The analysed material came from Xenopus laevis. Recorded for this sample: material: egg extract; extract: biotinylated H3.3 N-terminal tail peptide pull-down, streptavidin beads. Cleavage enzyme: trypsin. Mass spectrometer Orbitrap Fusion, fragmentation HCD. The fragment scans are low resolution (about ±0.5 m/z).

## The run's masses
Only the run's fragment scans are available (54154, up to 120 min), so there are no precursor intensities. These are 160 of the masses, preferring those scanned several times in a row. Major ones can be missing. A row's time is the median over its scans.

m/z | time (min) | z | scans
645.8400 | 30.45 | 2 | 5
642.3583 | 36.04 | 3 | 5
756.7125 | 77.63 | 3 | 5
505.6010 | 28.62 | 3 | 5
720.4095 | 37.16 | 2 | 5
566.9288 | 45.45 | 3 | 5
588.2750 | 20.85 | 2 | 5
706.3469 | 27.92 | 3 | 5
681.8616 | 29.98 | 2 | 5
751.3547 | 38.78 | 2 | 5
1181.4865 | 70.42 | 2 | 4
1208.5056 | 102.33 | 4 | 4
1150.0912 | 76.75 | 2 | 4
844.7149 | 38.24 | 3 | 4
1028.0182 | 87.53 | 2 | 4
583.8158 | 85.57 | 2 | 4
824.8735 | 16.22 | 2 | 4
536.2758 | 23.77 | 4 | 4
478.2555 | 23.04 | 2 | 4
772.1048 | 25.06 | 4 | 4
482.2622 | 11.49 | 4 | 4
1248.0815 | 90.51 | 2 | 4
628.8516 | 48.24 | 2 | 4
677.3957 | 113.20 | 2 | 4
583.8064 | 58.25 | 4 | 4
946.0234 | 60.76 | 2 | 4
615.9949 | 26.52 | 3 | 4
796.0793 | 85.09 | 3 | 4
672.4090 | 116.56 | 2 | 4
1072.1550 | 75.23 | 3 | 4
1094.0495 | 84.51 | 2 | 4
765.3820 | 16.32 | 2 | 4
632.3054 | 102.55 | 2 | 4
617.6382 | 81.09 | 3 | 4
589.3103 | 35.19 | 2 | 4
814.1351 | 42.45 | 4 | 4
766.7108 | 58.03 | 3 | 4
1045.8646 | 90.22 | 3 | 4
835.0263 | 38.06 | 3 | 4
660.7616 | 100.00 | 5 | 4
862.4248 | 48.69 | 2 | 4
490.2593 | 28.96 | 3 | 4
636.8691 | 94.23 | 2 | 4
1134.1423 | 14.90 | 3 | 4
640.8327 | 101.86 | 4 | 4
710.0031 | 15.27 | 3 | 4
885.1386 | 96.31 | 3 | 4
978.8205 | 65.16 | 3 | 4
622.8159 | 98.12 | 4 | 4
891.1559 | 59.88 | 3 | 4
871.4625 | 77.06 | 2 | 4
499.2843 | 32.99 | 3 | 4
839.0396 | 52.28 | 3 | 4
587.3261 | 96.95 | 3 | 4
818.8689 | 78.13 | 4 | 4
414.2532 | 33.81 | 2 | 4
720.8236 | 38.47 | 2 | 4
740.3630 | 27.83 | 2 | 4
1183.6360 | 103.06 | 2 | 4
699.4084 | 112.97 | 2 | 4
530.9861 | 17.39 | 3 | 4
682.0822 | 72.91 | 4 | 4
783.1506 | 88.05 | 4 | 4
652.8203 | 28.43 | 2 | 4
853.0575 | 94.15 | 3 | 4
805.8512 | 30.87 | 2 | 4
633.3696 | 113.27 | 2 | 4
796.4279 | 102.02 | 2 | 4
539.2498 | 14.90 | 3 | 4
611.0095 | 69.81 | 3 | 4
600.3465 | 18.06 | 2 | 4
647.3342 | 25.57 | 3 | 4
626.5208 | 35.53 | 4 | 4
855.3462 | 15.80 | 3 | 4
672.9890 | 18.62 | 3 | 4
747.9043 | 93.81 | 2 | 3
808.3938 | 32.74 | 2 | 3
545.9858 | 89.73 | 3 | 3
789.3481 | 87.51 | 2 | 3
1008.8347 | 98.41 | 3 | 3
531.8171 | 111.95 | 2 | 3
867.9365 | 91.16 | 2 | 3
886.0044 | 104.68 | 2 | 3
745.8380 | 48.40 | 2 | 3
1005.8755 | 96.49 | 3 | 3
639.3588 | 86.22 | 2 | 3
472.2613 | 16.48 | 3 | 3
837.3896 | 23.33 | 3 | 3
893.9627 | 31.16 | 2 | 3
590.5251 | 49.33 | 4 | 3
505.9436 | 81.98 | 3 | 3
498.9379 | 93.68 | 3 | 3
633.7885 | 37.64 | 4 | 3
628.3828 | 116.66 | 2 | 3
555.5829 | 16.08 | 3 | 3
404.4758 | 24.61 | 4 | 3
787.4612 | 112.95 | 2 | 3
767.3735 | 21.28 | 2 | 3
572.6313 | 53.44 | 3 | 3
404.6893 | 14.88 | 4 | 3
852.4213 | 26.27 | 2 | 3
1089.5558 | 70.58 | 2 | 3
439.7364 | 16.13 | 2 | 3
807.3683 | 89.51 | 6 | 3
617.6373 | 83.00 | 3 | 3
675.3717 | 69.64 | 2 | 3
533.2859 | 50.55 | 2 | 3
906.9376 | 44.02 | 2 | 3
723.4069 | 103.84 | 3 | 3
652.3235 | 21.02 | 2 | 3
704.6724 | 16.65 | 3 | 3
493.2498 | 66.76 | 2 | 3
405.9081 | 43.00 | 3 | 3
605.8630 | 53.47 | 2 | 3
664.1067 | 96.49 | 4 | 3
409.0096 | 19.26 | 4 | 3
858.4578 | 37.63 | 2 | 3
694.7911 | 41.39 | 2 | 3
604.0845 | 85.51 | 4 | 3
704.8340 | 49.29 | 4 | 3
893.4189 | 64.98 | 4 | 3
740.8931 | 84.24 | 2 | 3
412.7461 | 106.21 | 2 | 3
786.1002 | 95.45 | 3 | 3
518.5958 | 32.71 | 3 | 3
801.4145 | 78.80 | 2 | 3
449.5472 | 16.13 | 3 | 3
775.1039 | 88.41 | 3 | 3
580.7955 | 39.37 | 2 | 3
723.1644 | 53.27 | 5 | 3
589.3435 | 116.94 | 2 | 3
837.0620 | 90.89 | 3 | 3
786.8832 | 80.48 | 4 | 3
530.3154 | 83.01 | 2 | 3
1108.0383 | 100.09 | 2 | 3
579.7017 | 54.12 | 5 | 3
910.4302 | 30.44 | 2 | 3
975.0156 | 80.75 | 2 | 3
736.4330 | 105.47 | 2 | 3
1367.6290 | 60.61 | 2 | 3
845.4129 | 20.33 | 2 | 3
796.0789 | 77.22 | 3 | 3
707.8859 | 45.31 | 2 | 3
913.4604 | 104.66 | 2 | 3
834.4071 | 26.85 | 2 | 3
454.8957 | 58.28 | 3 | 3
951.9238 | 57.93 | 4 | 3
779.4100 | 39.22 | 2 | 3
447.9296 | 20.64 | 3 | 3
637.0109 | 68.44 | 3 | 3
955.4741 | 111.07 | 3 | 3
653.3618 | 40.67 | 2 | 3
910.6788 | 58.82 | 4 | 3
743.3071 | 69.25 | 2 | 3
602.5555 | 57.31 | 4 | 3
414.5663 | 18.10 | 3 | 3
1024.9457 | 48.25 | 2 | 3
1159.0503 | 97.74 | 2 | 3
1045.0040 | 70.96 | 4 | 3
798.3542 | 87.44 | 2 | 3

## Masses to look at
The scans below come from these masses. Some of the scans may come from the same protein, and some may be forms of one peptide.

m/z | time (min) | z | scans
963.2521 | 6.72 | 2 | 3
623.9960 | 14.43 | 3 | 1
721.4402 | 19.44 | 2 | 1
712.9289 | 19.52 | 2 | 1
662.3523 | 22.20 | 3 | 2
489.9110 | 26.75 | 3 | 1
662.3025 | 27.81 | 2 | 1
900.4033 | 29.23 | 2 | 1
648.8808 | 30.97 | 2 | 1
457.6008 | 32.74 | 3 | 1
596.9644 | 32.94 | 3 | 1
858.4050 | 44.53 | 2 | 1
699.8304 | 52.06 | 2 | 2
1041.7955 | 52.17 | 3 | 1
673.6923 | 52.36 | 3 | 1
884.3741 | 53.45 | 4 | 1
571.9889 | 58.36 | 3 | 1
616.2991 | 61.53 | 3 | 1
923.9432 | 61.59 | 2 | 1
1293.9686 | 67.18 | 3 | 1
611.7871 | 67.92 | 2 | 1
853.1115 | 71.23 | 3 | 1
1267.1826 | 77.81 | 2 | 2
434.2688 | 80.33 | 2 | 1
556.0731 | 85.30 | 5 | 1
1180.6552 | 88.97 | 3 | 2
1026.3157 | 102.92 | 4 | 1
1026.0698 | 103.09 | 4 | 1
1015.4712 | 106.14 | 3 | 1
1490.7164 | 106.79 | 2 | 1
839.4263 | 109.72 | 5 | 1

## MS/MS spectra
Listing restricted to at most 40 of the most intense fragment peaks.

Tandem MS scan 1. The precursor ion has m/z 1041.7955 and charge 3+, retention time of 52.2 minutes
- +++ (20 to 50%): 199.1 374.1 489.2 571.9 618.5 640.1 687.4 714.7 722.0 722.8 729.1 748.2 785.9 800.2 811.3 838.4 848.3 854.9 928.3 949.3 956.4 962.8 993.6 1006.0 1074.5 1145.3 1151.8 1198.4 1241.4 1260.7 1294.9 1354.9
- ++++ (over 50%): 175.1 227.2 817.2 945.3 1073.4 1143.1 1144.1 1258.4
Assigned peaks: none
Assignment: unidentified

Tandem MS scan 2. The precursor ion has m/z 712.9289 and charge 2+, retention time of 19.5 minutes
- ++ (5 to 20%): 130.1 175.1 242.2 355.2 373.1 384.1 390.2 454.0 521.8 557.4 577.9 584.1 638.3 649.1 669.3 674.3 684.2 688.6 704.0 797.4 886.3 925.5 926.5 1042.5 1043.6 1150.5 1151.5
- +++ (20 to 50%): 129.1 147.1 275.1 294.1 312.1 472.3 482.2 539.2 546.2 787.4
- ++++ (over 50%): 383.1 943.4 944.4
Assigned peaks:
y(1)	147.1
y(2)	275.1
b(3)-18	294.1
b(3)	312.1
y(3)-17	373.1
b(4)	383.1
b(4) iso1	384.1
y(3)	390.2
y(9)^2	472.3
b(5)	482.2
y(10)^2	521.8
b(6)	539.2
y(5)	546.2
y(11)^2	557.4
b(7)	638.3
y(6)	674.3
precursor-18^2	704.0
y(7)	787.4
y(8)	886.3
y(9)-18	925.5
y(9)	943.4
y(9) iso1	944.4
y(10)	1042.5
b(12)	1150.5
Assignment: (pyro)-QTVAVGVIKGVDKK [99%]
Source protein: Elongation factor 1-alpha, oocyte form (P17508) (or a close relative)

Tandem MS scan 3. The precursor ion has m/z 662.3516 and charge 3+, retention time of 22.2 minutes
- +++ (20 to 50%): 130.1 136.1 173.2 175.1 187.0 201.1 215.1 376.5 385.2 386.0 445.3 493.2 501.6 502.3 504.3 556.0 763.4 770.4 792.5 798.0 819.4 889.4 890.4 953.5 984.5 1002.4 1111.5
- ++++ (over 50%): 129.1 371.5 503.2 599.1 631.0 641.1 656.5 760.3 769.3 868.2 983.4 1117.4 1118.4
Assigned peaks:
a(1)	129.1
y(1)	175.1
b(6)^2	385.2
y(7)^2	445.3
y(8)-17^2 or y(8)-18^2	493.2
y(8)^2	501.6
y(4)	503.2
y(5)	631.0
b(5)	641.1
precursor-18^3	656.5
y(6)	760.3
b(6)	769.3
b(6) iso1	770.4
b(7)	868.2
y(7)	889.4
y(7) iso1	890.4
b(8)	983.4
b(8) iso1	984.5
y(8)	1002.4
y(9)	1117.4
Assignment: RLQENQVDLEEKQSLR [99%]
Source protein: Optineurin (optn, Q5M7B7)

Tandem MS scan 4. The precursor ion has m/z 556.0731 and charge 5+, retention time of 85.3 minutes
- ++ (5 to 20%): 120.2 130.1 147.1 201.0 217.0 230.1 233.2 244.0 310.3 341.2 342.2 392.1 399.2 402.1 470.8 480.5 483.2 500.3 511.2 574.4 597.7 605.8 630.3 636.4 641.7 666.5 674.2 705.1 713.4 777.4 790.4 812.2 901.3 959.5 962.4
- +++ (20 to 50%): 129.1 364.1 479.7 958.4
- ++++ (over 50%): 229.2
Assigned peaks:
imm(F)	120.2
y(1)-18	129.1
y(1)	147.1
b(2)	217.0
y(2)-17	244.0
b(3)	364.1
a(4)	483.2
b(4)	511.2
y(13)^2	790.4
y(17)^2	962.4
Assignment: TDFFVGGESDAAEKLITQAFNHHNK [90%]
Source protein: Nuclear migration protein nudC (XELAEV_18015072mg, A0A974HVR8)

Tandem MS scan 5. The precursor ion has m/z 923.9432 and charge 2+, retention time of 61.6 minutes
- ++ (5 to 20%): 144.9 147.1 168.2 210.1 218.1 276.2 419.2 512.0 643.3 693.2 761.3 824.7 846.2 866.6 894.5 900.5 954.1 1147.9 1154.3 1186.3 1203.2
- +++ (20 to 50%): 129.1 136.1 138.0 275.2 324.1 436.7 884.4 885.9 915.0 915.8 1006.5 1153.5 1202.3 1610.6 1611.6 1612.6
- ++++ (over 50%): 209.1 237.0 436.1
Assigned peaks:
y(1)-18	129.1
imm(Y)	136.1
y(1)	147.1
a(2)	209.1
y(2)	218.1
b(2)	237.0
y(3)	275.2
b(3)	324.1
b(4)-18	419.2
y(7)-18	643.3
b(8)	894.5
precursor-18^2	915.0
y(11)	1153.5
y(11) iso1	1154.3
b(10)	1186.3
y(15)	1610.6
y(15) iso1	1611.6
Assignment: HVSIQEAEEYAESVGAK [99%]
Source protein: Ras-related protein Rab-21 (rab21.L, Q6PA09)

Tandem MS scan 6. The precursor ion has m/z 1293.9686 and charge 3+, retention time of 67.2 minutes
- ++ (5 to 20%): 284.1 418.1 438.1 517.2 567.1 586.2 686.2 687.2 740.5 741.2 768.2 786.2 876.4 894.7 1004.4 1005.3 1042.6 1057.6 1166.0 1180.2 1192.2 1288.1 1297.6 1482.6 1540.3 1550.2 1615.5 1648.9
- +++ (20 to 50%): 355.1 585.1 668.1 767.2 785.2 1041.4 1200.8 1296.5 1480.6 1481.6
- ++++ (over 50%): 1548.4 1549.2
Assigned peaks:
b(3)	284.1
b(4)	355.1
y(4)	418.1
b(5)-18	438.1
y(5)	517.2
b(6)-18	567.1
b(6)	585.1
b(6) iso1	586.2
b(7)-18	668.1
b(7)	686.2
y(16)^2	741.2
b(8)-18	767.2
b(8)-18 iso1	768.2
b(8)	785.2
b(8) iso1	786.2
y(11)	1041.4
y(11) iso1	1042.6
b(23)^2	1200.8
precursor-18^3	1288.1
y(14)	1296.5
y(14) iso1	1297.6
y(16)	1480.6
y(16) iso1	1481.6
y(31)^2	1548.4
Assignment: PGEATETVPAAEQELHQPQVESAPSPSAPAEGAVVAEAK [90%]
Source protein: Nascent polypeptide-associated complex subunit alpha isoform X1 (naca.S, A0A8J1MBE5)

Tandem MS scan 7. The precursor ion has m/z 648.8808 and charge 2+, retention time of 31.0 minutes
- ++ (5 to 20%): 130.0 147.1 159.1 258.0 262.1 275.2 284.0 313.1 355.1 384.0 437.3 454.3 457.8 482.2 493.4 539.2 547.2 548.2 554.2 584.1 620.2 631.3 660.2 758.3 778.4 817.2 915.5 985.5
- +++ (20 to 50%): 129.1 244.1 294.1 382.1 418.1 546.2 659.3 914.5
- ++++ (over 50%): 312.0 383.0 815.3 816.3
Relative to scan 2, the neutral mass is about 128.10 Da lighter. Shared peaks include scan 2's b(3), b(4), b(5), b(6) and y(1). Moved by the same mass: that scan's y(3) to 262.1 (y(2) here), y(5) to 418.1 (y(4) here), y(6) to 546.2 (y(5) here), y(7) to 659.3 (y(6) here), y(8) to 758.3 (y(7) here).
Assigned peaks:
y(1)-18	129.1
y(1)	147.1
y(2)	262.1
a(3)	284.0
b(3)-18	294.1
b(3)	312.0
a(4)	355.1
b(4)	383.0
b(4) iso1	384.0
y(4)	418.1
a(5)	454.3
y(9)^2	457.8
b(5)	482.2
y(10)^2	493.4
b(6)	539.2
y(5)	546.2
y(5) iso1	547.2
b(7)-18	620.2
y(6)	659.3
y(6) iso1	660.2
y(7)	758.3
y(8)	815.3
y(8) iso1	816.3
y(9)	914.5
y(10)	985.5
Assignment: (pyro)-QTVAVGVIKGVDK [99%]
Source protein: Elongation factor 1-alpha, oocyte form (P17508) (or a close relative)

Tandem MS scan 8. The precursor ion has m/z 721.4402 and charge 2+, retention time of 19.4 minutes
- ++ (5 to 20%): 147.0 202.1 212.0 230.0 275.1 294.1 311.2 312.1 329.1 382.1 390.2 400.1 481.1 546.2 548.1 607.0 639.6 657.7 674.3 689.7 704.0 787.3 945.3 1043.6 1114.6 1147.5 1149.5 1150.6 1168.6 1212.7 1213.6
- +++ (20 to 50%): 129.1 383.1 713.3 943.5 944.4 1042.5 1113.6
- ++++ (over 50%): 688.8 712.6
Relative to scan 2, this peptide measures about 17.02 Da heavier. Shared peaks include that scan's y(1), y(2), y(3), y(5), y(6), y(7), y(9) and y(10). Shifted by that mass: scan 2's b(3) to 329.1, b(4) to 400.1.
Assigned peaks:
y(1)-18	129.1
y(1)	147.0
a(2)	202.1
b(2)-18	212.0
b(2)	230.0
y(2)	275.1
b(3)-18	311.2
b(3)	329.1
b(4)-18	382.1
b(4)-17	383.1
y(3)	390.2
b(4)	400.1
b(5)-18	481.1
y(5)	546.2
y(12)^2	607.0
y(6)	674.3
precursor-18^2	712.6
precursor-17^2	713.3
y(7)	787.3
y(9)	943.5
y(9) iso1	944.4
y(10)	1042.5
y(10) iso1	1043.6
y(11)	1113.6
y(11) iso1	1114.6
b(12)-18	1149.5
b(12)-17	1150.6
y(12)	1212.7
Assignment: QTVAVGVIKGVDKK [99%]
Source protein: Elongation factor 1-alpha, oocyte form (P17508) (or a close relative)

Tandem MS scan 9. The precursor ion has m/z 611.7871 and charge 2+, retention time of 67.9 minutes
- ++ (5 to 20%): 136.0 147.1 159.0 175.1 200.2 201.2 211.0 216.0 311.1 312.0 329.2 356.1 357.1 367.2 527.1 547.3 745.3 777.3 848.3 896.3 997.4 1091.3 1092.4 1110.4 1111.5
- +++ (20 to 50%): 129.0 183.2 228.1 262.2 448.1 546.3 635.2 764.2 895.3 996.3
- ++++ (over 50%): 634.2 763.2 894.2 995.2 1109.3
Assigned peaks:
imm(W)	159.0
y(1)	175.1
a(2)	200.2
b(2)-17	211.0
b(2)	228.1
y(2)	262.2
b(3)-18	311.1
b(3)	329.2
y(3)	448.1
y(8)-18^2	546.3
y(4)	634.2
y(4) iso1	635.2
y(5)-18	745.3
y(5)	763.2
y(5) iso1	764.2
y(6)	894.2
y(6) iso1	895.3
y(7)	995.2
y(7) iso1	996.3
y(8)-18	1091.3
y(8)-17	1092.4
y(8)	1109.3
y(8) iso1	1110.4
Assignment: INTMEWWSR [99%]
Source protein: Nuclear migration protein nudC (XELAEV_18015072mg, A0A974HVR8)

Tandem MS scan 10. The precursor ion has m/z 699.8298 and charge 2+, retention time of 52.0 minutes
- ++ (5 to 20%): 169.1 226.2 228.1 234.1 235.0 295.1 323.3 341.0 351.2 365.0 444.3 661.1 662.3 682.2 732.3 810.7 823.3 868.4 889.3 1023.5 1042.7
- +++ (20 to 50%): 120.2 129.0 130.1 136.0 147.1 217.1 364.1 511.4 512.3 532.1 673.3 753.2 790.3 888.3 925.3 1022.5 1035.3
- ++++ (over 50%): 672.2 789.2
Assigned peaks:
imm(F)	120.2
y(1)-18	129.0
y(1)	147.1
b(2)	217.1
b(3)	364.1
b(3) iso1	365.0
b(4)	511.4
y(6)	532.1
y(7)	661.1
y(8)	732.3
y(9)	789.2
y(9) iso1	790.3
y(10)	888.3
y(10) iso1	889.3
y(11)	1035.3
Assignment: TDFFVGAEGGAAEK [99%]
Source protein: a variant or close relative of Nuclear migration protein nudC (XELAEV_18015072mg, A0A974HVR8)

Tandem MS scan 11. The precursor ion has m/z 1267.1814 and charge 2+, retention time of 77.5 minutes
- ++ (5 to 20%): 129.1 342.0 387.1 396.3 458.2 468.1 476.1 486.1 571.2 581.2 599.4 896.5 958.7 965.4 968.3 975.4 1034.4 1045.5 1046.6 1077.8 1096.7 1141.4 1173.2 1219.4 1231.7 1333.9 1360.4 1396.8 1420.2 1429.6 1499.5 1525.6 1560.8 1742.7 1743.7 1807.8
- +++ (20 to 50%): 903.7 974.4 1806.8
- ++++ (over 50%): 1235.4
Assigned peaks:
y(1)-18	129.1
b(4)	387.1
a(5) or y(4)-18	458.2
b(5)-18	468.1
y(4)	476.1
b(5)	486.1
a(6)	571.2
b(6)-18	581.2
b(6)	599.4
y(17)^2	903.7
y(18)^2	968.3
y(9)	974.4
y(9) iso1	975.4
y(10)	1045.5
b(11)	1141.4
y(17)	1806.8
y(17) iso1	1807.8
Assignment: VETGVLKPGM(ox)IVTFAPSNVTTEVK [90%]
Source protein: Elongation factor 1-alpha, oocyte form (P17508) (or a close relative)

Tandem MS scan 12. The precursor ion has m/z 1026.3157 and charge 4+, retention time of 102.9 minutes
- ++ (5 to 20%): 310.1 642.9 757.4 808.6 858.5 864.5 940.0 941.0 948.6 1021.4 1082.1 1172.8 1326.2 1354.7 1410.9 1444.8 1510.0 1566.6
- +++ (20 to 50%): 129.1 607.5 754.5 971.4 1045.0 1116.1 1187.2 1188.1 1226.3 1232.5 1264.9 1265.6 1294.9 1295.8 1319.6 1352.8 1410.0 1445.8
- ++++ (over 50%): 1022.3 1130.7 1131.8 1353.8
Assigned peaks:
y(1)-18	129.1
y(2)	310.1
b(12)^2	607.5
b(13)^2	642.9
y(19)^3	754.5
b(8)	757.4
b(16)^2	808.6
b(9)	858.5
y(24)^3	940.0
b(10)	971.4
y(18)^2 or y(28)^3	1082.1
y(19)^2	1130.7
y(9)	1131.8
y(20)^2	1187.2
b(35)^3	1264.9
y(23)^2	1352.8
y(25)^2	1444.8
Assignment: KEGNASGITLLEALDCIIPPQRPTNKPLRLPLQDVYK at M+1 [25%]; KEGNASGITLLEALDCIIPPQRPTN(deam)KPLRLPLQDVYK [10%]; KEGNASGITLLEALDCIIPPQ(deam)RPTNKPLRLPLQDVYK [10%]; KEGNASGITLLEALDCIIPPQRPTNKPLRLPLQ(deam)DVYK [10%]
Source protein: Elongation factor 1-alpha, oocyte form (P17508), if the peptide is right

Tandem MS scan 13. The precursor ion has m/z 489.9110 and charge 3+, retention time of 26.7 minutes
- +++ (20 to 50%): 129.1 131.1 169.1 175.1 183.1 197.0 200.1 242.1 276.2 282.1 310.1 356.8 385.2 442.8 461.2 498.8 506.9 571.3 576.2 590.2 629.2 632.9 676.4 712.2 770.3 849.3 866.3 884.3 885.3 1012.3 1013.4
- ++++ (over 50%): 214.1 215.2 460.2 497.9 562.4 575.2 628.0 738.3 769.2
Assigned peaks:
y(1)	175.1
b(2)-17	197.0
b(2)	214.1
y(2)	276.2
b(3)-17	310.1
y(6)^2	356.8
y(7)^2	385.2
y(8)^2	442.8
y(4)	460.2
y(9)^2	506.9
y(10)^2	571.3
y(5)	575.2
y(11)^2	628.0
y(6)	712.2
y(7)	769.2
y(7) iso1	770.3
y(8)-18	866.3
y(8)	884.3
y(8) iso1	885.3
y(9)	1012.3
y(9) iso1	1013.4
Assignment: VNLEQDGHDALTR [70%]; VNIEQDGHDALTR [25%]
These differ only by I and L, which have the same mass.
Source protein: Hemoglobin subunit beta-2-like (LOC108703093, A0A1L8EQ32) (or a close relative)

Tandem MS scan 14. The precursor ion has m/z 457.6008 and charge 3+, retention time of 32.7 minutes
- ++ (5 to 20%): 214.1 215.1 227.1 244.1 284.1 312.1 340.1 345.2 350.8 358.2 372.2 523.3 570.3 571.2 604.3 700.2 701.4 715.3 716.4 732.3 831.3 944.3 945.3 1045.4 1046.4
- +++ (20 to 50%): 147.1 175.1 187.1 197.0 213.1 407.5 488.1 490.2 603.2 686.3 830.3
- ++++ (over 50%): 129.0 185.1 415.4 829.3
Assigned peaks:
y(1)-18	129.0
y(1)	147.1
a(2)	185.1
b(2)	213.1
y(7)^2	415.4
y(4)	490.2
y(9)^2	523.3
y(5)	603.2
y(6)-17	715.3
y(6)	732.3
y(7)	829.3
y(7) iso1	830.3
y(8)	944.3
y(9)	1045.4
Assignment: IVLTDPEINTKK [99%]
Source protein: Nuclear migration protein nudC (XELAEV_18015072mg, A0A974HVR8)

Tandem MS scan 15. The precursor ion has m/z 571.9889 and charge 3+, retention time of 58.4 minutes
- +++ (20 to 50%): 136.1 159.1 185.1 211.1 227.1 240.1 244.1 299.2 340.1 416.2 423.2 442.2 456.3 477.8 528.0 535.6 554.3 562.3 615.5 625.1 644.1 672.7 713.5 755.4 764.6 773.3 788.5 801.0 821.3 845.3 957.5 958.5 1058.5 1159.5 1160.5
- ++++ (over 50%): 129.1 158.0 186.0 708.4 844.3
Assigned peaks:
y(1)-18	129.1
a(2)	158.0
b(2)	186.0
b(3)	299.2
y(3)	416.2
y(7)^2	423.2
b(11)^2	535.6
y(11)^2	615.5
y(12)^2	672.7
y(13)^2	708.4
y(6)-18	755.4
y(6)	773.3
y(7)	844.3
y(7) iso1	845.3
y(8)	957.5
y(9)	1058.5
y(10)	1159.5
y(10) iso1	1160.5
Assignment: NAIANATTLAEVERLK [99%]
Source protein: a variant or close relative of MGC81833 protein (snrpa1.S, Q641E8)

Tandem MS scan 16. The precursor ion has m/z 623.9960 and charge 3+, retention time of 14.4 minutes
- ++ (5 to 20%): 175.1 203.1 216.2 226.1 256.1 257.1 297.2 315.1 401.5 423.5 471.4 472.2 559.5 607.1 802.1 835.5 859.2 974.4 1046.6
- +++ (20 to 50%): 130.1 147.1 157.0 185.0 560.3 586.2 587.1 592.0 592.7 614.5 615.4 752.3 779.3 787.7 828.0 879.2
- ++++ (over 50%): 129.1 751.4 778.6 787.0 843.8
Assigned peaks:
y(1)-18 or a(2)	157.0
y(1)	175.1
b(2)	185.0
y(12)^2	751.4
y(13)^2	787.0
y(14)^2	843.8
y(15)^2	879.2
Assignment: LALAAQEQKDVDRQER [90%]
Source protein: Nuclear migration protein nudC (XELAEV_18015072mg, A0A974HVR8)

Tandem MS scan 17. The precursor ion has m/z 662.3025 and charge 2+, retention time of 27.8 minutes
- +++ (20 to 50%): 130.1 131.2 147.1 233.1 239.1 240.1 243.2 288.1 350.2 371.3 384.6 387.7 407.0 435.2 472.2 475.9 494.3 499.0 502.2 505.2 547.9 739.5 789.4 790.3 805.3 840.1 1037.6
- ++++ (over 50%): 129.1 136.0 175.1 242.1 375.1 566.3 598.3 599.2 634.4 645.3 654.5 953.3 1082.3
Assigned peaks: none
Assignment: unknown

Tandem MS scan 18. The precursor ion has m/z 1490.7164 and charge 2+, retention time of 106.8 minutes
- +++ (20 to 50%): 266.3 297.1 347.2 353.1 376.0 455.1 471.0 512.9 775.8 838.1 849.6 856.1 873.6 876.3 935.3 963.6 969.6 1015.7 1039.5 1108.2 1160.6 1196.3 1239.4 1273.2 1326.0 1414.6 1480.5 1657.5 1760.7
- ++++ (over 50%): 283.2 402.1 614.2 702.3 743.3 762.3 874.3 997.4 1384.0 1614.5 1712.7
Assigned peaks:
b(5)	402.1
b(7)	614.2
y(6)	702.3
b(8)	743.3
b(9)	874.3
y(18)^2	997.4
b(20)^2	1039.5
y(14)	1614.5
Assignment: SGDAAIVEMIPGKPMCVETFSDYPPLGR [90%]
Source protein: Elongation factor 1-alpha, oocyte form (P17508)

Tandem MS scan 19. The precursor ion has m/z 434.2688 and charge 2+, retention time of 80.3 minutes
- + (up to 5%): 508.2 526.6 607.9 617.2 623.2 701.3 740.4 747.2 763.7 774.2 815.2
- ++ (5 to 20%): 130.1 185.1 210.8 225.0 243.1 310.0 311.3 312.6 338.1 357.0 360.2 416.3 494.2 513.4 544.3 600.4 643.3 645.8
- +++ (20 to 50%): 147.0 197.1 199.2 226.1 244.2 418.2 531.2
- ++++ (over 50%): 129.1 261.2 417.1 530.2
Assigned peaks:
y(1)-18	129.1
y(1)	147.0
a(2)	197.1
b(2)	225.0
y(2)-18	243.1
y(2)	261.2
a(3)	310.0
b(3)	338.1
y(3)	360.2
y(4)	417.1
b(5)	508.2
y(5)	530.2
y(6)	643.3
Assignment: (pyro)-QLIIGVNK [99%]
Source protein: Elongation factor 1-alpha, oocyte form (P17508) (or a close relative)

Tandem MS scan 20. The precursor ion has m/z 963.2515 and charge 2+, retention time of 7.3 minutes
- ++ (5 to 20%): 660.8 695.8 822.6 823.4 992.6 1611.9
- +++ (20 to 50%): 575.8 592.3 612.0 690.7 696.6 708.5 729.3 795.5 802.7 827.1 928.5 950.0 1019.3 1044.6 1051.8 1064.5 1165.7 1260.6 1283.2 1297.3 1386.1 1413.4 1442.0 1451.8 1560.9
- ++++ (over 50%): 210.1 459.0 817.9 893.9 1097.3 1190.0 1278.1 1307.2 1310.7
Assigned peaks: none
Assignment: unassigned

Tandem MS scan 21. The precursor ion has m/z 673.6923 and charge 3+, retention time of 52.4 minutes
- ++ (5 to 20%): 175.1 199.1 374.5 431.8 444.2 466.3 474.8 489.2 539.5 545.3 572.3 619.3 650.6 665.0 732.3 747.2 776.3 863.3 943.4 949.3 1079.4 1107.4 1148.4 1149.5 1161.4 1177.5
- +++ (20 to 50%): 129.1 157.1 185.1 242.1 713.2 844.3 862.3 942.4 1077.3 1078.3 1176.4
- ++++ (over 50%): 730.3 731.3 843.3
Assigned peaks:
y(1)-18	157.1
y(1)	175.1
b(7)^2	431.8
y(4)	444.2
b(9)^2	539.5
y(5)	545.3
b(5)	619.3
b(12)-18^2	665.0
y(7)-17	713.2
y(7)	730.3
y(7) iso1	731.3
b(6)	747.2
y(8)	843.3
y(8) iso1	844.3
b(7)	862.3
b(7) iso1	863.3
y(9)	942.4
y(9) iso1	943.4
b(8)	949.3
b(9)	1077.3
b(10)	1176.4
b(10) iso1	1177.5
Assignment: VRDTFQDSQVIGQTGIVR [99%]
Source protein: Transcription elongation factor SPT5 (supt5h.S, A1L1H7)

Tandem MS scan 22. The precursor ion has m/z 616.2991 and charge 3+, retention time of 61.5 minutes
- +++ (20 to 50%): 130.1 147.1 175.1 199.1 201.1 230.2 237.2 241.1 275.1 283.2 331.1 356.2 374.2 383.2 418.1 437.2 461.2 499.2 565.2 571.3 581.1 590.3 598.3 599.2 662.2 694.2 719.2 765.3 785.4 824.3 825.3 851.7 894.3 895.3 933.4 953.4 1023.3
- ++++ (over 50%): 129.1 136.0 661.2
The same neutral mass as scan 5, in a different charge state and at about the same time. Shared peaks include that scan's b(2), b(8), y(1) and y(3).
Assigned peaks:
y(1)-18	129.1
imm(Y)	136.0
y(1)	147.1
b(2)	237.2
y(3)	275.1
b(5)^2	283.2
y(7)^2	331.1
y(4)-18	356.2
y(4)	374.2
b(7)^2	383.2
b(4)	437.2
y(5)	461.2
b(5)	565.2
y(6)	590.3
y(7)	661.2
y(7) iso1	662.2
b(6)	694.2
b(7)	765.3
y(8)	824.3
y(8) iso1	825.3
b(8)	894.3
y(9)	953.4
b(9)	1023.3
Assignment: HVSIQEAEEYAESVGAK [99%]
Source protein: Ras-related protein Rab-21 (rab21.L, Q6PA09)

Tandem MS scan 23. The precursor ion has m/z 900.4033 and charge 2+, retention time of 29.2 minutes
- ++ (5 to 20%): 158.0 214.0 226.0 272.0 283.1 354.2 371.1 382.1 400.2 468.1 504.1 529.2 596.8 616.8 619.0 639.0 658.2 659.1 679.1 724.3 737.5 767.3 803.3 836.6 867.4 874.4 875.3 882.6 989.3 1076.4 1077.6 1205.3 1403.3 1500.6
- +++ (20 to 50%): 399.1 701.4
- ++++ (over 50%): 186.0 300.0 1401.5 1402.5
Assigned peaks:
b(2)	186.0
y(2) or a(3)	272.0
b(3)-17	283.1
b(3)	300.0
a(4)	371.1
b(4)	399.1
y(4)	400.2
a(5)	468.1
y(5)	529.2
y(6)	658.2
y(13)^2	701.4
b(7)	724.3
y(8)	874.4
y(8) iso1	875.3
y(9)	989.3
y(10)	1076.4
y(10) iso1	1077.6
y(11)	1205.3
y(13)	1401.5
y(13) iso1	1402.5
Assignment: NANVPVESDTDEEGAPR [99%]
Source protein: 60S ribosomal export protein NMD3 (nmd3, Q6GNS3)

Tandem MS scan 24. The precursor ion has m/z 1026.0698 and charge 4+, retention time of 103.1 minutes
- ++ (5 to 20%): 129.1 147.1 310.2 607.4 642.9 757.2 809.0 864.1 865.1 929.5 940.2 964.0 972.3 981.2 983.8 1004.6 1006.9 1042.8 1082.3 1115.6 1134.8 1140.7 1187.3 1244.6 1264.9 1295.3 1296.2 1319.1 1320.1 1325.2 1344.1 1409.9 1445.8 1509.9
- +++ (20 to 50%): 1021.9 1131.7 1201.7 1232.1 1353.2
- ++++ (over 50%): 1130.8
Assigned peaks:
y(1)	147.1
y(2)	310.2
b(12)^2	607.4
b(13)^2	642.9
b(8)	757.2
y(22)^3	864.1
b(17)^2	865.1
y(24)^3	940.2
y(26)^3	1006.9
precursor-18^4	1021.9
y(18)^2 or b(21)^2	1082.3
y(29)^3	1115.6
y(19)^2	1130.8
y(20)^2	1187.3
b(34)^3	1232.1
y(10)	1244.6
b(35)^3	1264.9
y(22)^2	1295.3
b(36)^3 or y(36)-18^3	1319.1
y(36)^3	1325.2
y(23)^2	1353.2
Assignment: KEGNASGITLLEALDCIIPPQRPTNKPLRLPLQDVYK [99%]
Source protein: Elongation factor 1-alpha, oocyte form (P17508)

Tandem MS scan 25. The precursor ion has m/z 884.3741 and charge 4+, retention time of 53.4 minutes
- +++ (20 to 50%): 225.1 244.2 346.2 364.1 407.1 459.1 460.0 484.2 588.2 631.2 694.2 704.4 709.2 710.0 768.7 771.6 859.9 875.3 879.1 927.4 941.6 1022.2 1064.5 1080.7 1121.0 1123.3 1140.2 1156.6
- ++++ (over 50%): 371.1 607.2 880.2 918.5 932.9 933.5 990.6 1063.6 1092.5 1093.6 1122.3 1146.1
Assigned peaks: none
Assignment: no confident match

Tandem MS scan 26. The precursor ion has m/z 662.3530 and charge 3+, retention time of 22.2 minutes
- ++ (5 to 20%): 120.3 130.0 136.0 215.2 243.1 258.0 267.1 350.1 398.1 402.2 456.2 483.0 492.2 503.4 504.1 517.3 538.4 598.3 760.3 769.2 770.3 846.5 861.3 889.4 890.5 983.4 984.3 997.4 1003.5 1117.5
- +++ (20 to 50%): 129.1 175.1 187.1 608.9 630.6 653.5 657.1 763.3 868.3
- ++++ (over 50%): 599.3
Same precursor as scan 3 and at about the same time. Recurring here: scan 3's b(6), b(7), b(8), y(1), y(4), y(6), y(7) and y(9).
Assigned peaks:
a(1)	129.1
y(1)	175.1
b(3)	398.1
b(8)^2	492.2
y(4)	503.4
y(10)^2	608.9
y(6)	760.3
b(6)	769.2
b(7)	868.3
y(7)	889.4
b(8)	983.4
y(9)	1117.5
Assignment: RLQENQVDLEEKQSLR [99%]
Source protein: Optineurin (optn, Q5M7B7)

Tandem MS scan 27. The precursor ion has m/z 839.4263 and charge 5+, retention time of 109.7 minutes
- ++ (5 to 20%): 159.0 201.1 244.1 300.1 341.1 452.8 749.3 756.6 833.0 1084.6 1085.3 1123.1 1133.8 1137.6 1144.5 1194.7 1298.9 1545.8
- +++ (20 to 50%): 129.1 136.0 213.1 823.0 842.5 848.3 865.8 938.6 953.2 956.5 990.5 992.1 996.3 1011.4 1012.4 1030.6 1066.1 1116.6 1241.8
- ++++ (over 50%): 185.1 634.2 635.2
Assigned peaks:
y(1)-18	129.1
imm(Y)	136.0
a(2)	185.1
b(2)	213.1
b(3)	300.1
y(5)	634.2
y(5) iso1	635.2
y(6)	749.3
y(7)	848.3
b(19)^2	953.2
y(8)	1011.4
b(20)-18^2	1012.4
y(28)^3	1084.6
y(29)^3	1123.1
y(19)^2	1144.5
y(33)^3	1241.8
Assignment: VLSAVGDAIDHLDNVKGSLHDLSELHAFNLYVDPENFK at M+1 [90%]
Source protein: Hemoglobin subunit beta-2-like (LOC108703093, A0A1L8EQ32) (or a close relative)

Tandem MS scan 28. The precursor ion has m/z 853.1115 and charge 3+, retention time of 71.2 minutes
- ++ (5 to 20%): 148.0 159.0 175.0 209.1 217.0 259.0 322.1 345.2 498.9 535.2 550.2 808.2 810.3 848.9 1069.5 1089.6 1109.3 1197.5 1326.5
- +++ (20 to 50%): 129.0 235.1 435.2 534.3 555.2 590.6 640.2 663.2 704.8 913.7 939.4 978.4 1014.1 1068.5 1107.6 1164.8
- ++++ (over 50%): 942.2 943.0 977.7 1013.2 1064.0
Assigned peaks:
b(2)	159.0
y(1)	175.0
b(4)	345.2
y(14)^2	808.2
y(16)^2	913.7
y(17)^2	942.2
y(18)^2	977.7
y(19)^2	1013.2
y(20)^2	1064.0
b(12)	1089.6
y(21)^2	1107.6
y(22)^2	1164.8
Assignment: TGADSTAAGPLFQQRPYPSPGAVLR [90%]
Source protein: Polyglutamine-binding protein 1 (XELAEV_18038124mg, A0A974H6N4)

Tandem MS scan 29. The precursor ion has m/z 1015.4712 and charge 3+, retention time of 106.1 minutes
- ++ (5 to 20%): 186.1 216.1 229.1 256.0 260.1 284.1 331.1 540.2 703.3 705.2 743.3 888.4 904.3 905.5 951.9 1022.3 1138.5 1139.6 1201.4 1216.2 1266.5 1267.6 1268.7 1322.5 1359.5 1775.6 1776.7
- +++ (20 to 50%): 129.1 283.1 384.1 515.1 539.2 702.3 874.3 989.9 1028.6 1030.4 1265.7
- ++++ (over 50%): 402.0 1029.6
Assigned peaks:
b(3)	260.1
b(4)	331.1
b(5)-18	384.1
b(5)	402.0
b(6)	515.1
y(5)	539.2
y(5) iso1	540.2
y(6)	702.3
y(6) iso1	703.3
b(8)	743.3
b(9)	874.3
y(15)^2	888.4
y(8)	904.3
y(18)^2	1029.6
y(21)^2	1216.2
y(22)^2	1265.7
y(23)^2	1322.5
y(15)	1775.6
y(15) iso1	1776.7
Assignment: SGDAAIVEMIPGKPM(ox)C(triox)VETFSDYPPLGR [35%]
Source protein: Elongation factor 1-alpha, oocyte form (P17508), if the peptide is right

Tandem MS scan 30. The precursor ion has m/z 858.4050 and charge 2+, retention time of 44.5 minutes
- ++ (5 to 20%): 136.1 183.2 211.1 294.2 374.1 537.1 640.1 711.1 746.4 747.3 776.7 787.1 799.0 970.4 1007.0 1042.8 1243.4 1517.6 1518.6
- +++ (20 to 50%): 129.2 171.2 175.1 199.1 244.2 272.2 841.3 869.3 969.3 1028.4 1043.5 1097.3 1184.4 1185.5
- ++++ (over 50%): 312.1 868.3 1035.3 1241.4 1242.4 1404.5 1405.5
Assigned peaks:
imm(Y)	136.1
a(2)	171.2
y(1)	175.1
b(2)	199.1
b(3)	312.1
y(6)	640.1
b(7)	747.3
y(8)	868.3
y(8) iso1	869.3
y(9)	969.3
y(9) iso1	970.4
y(10)	1097.3
y(11)	1184.4
y(12)	1241.4
y(12) iso1	1242.4
y(13)	1404.5
y(13) iso1	1405.5
y(14)	1517.6
y(14) iso1	1518.6
Assignment: TPIYGSQTPMYGTGSR [99%]
Source protein: Transcription elongation factor SPT5 (supt5h.S, A1L1H7)

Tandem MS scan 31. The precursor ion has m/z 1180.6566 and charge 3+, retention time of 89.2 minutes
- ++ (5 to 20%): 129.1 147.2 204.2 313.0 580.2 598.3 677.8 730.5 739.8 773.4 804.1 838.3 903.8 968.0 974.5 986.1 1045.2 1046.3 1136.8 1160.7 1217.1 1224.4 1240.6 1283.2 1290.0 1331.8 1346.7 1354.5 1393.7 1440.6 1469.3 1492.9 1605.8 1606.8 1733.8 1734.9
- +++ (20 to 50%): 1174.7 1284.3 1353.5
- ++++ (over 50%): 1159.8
Against scan 11, the neutral mass is about 1006.60 Da heavier. The peaks in common include that scan's y(9), y(10), y(17)^2 and y(18)^2. Shifted by that mass: that scan's b(4) to 1393.7 (b(15) here), b(5) to 1492.9 (b(16) here), b(6) to 1605.8 (b(17) here).
Assigned peaks:
y(1)-18	129.1
y(1)	147.2
b(7)-18	580.2
b(7)	598.3
y(7)-17	773.4
y(17)^2	903.8
y(18)^2	968.0
y(9)	974.5
y(10)	1045.2
b(15)	1393.7
b(16)	1492.9
b(17)	1605.8
b(17) iso1	1606.8
b(18)	1733.8
b(18) iso1	1734.9
Assignment: IGGIGTVPVGRVETGVLKPGM(ox)IVTFAPSNVTTEVK [90%]
Source protein: Elongation factor 1-alpha, oocyte form (P17508) (or a close relative)

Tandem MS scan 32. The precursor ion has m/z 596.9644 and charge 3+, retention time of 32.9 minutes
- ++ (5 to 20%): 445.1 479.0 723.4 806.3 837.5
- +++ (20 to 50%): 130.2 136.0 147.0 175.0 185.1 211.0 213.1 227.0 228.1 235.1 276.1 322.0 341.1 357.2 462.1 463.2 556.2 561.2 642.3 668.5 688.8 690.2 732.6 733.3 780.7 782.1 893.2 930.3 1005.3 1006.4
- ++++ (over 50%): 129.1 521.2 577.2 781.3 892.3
Assigned peaks:
y(1)	175.0
b(2)-17	211.0
b(2)	228.1
y(2)	276.1
y(4)-17	445.1
y(4)	462.1
y(5)	577.2
y(6)	690.2
y(13)-18^2	723.4
y(13)^2	732.6
y(14)^2	781.3
y(8)	892.3
y(8) iso1	893.2
y(9)	1005.3
y(9) iso1	1006.4
Assignment: INPENSKLSDLDGETR at M+1 [98%]
Source protein: Nuclear migration protein nudC (XELAEV_18015072mg, A0A974HVR8)

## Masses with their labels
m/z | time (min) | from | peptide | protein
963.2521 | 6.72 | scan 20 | unknown | -
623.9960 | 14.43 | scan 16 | LALAAQEQKDVDRQER | Nuclear migration protein nudC (A0A974HVR8)
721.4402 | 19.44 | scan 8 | QTVAVGVIKGVDKK | Elongation factor 1-alpha, oocyte form (P17508) (or a close relative)
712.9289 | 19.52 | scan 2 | (pyro)-QTVAVGVIKGVDKK | Elongation factor 1-alpha, oocyte form (P17508) (or a close relative)
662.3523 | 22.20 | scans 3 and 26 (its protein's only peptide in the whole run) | RLQENQVDLEEKQSLR | optn (rests on one peptide)
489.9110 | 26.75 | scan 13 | VNLEQDGHDALTR (I or L uncertain) | Hemoglobin subunit beta-2-like (A0A1L8EQ32) (or a close relative)
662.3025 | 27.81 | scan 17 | unknown | -
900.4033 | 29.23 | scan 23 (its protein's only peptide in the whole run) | NANVPVESDTDEEGAPR | nmd3 (rests on one peptide)
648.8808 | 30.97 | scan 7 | (pyro)-QTVAVGVIKGVDK | Elongation factor 1-alpha, oocyte form (P17508) (or a close relative)
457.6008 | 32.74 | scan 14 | IVLTDPEINTKK | Nuclear migration protein nudC (A0A974HVR8)
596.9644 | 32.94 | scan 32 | INPENSKLSDLDGETR at M+1 | Nuclear migration protein nudC (A0A974HVR8)
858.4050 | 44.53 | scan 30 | TPIYGSQTPMYGTGSR | supt5h.S
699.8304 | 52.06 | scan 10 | TDFFVGAEGGAAEK | a variant or close relative of Nuclear migration protein nudC (A0A974HVR8)
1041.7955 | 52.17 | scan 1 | unknown | -
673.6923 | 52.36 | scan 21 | VRDTFQDSQVIGQTGIVR | supt5h.S
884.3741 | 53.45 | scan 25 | unknown | -
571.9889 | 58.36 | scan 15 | NAIANATTLAEVERLK | a variant or close relative of snrpa1.S
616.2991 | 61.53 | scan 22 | HVSIQEAEEYAESVGAK | rab21.L
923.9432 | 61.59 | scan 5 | HVSIQEAEEYAESVGAK | rab21.L
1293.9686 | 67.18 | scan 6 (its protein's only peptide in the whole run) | PGEATETVPAAEQELHQPQVESAPSPSAPAEGAVVAEAK | naca.S (rests on one peptide)
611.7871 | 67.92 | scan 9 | INTMEWWSR | Nuclear migration protein nudC (A0A974HVR8)
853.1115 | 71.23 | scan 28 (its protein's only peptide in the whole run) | TGADSTAAGPLFQQRPYPSPGAVLR | Polyglutamine-binding protein 1 (A0A974H6N4) (rests on one peptide)
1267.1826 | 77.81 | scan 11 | VETGVLKPGM(ox)IVTFAPSNVTTEVK | Elongation factor 1-alpha, oocyte form (P17508) (or a close relative)
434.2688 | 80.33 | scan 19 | (pyro)-QLIIGVNK | Elongation factor 1-alpha, oocyte form (P17508) (or a close relative)
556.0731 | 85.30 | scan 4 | TDFFVGGESDAAEKLITQAFNHHNK | Nuclear migration protein nudC (A0A974HVR8)
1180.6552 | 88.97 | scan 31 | IGGIGTVPVGRVETGVLKPGM(ox)IVTFAPSNVTTEVK | Elongation factor 1-alpha, oocyte form (P17508) (or a close relative)
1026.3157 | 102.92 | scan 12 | KEGNASGITLLEALDCIIPPQRPTNKPLRLPLQDVYK at M+1 (only a guess) | Elongation factor 1-alpha, oocyte form (P17508), if the peptide is right
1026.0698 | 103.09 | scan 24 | KEGNASGITLLEALDCIIPPQRPTNKPLRLPLQDVYK | Elongation factor 1-alpha, oocyte form (P17508)
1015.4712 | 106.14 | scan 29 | SGDAAIVEMIPGKPM(ox)C(triox)VETFSDYPPLGR (only a guess) | Elongation factor 1-alpha, oocyte form (P17508), if the peptide is right
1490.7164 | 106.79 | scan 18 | SGDAAIVEMIPGKPMCVETFSDYPPLGR | Elongation factor 1-alpha, oocyte form (P17508)
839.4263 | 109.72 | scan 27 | VLSAVGDAIDHLDNVKGSLHDLSELHAFNLYVDPENFK at M+1 | Hemoglobin subunit beta-2-like (A0A1L8EQ32) (or a close relative)

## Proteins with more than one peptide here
- Scans 2, 7, 8, 11, 18, 19, 24 and 31: 7 peptides of Elongation factor 1-alpha, oocyte form (P17508). These scans cover residues 147-154, 219-290, 396-423 and 431-444 of its 461 residues. 5 of the peptides could also come from a close relative. Scans 12 and 29 may belong here too.
- Scans 4, 9, 10, 14, 16 and 32: 6 peptides of Nuclear migration protein nudC (XELAEV_18015072mg, A0A974HVR8) or of its close relatives.
- Scans 13 and 27: 2 peptides of Hemoglobin subunit beta-2-like (LOC108703093, A0A1L8EQ32). These scans cover residues 19-31 and 68-105 of its 147 residues.
- Scans 21 and 30: 2 peptides of Transcription elongation factor SPT5 (supt5h.S, A1L1H7). These scans cover residues 765-780 and 985-1002 of its 1083 residues.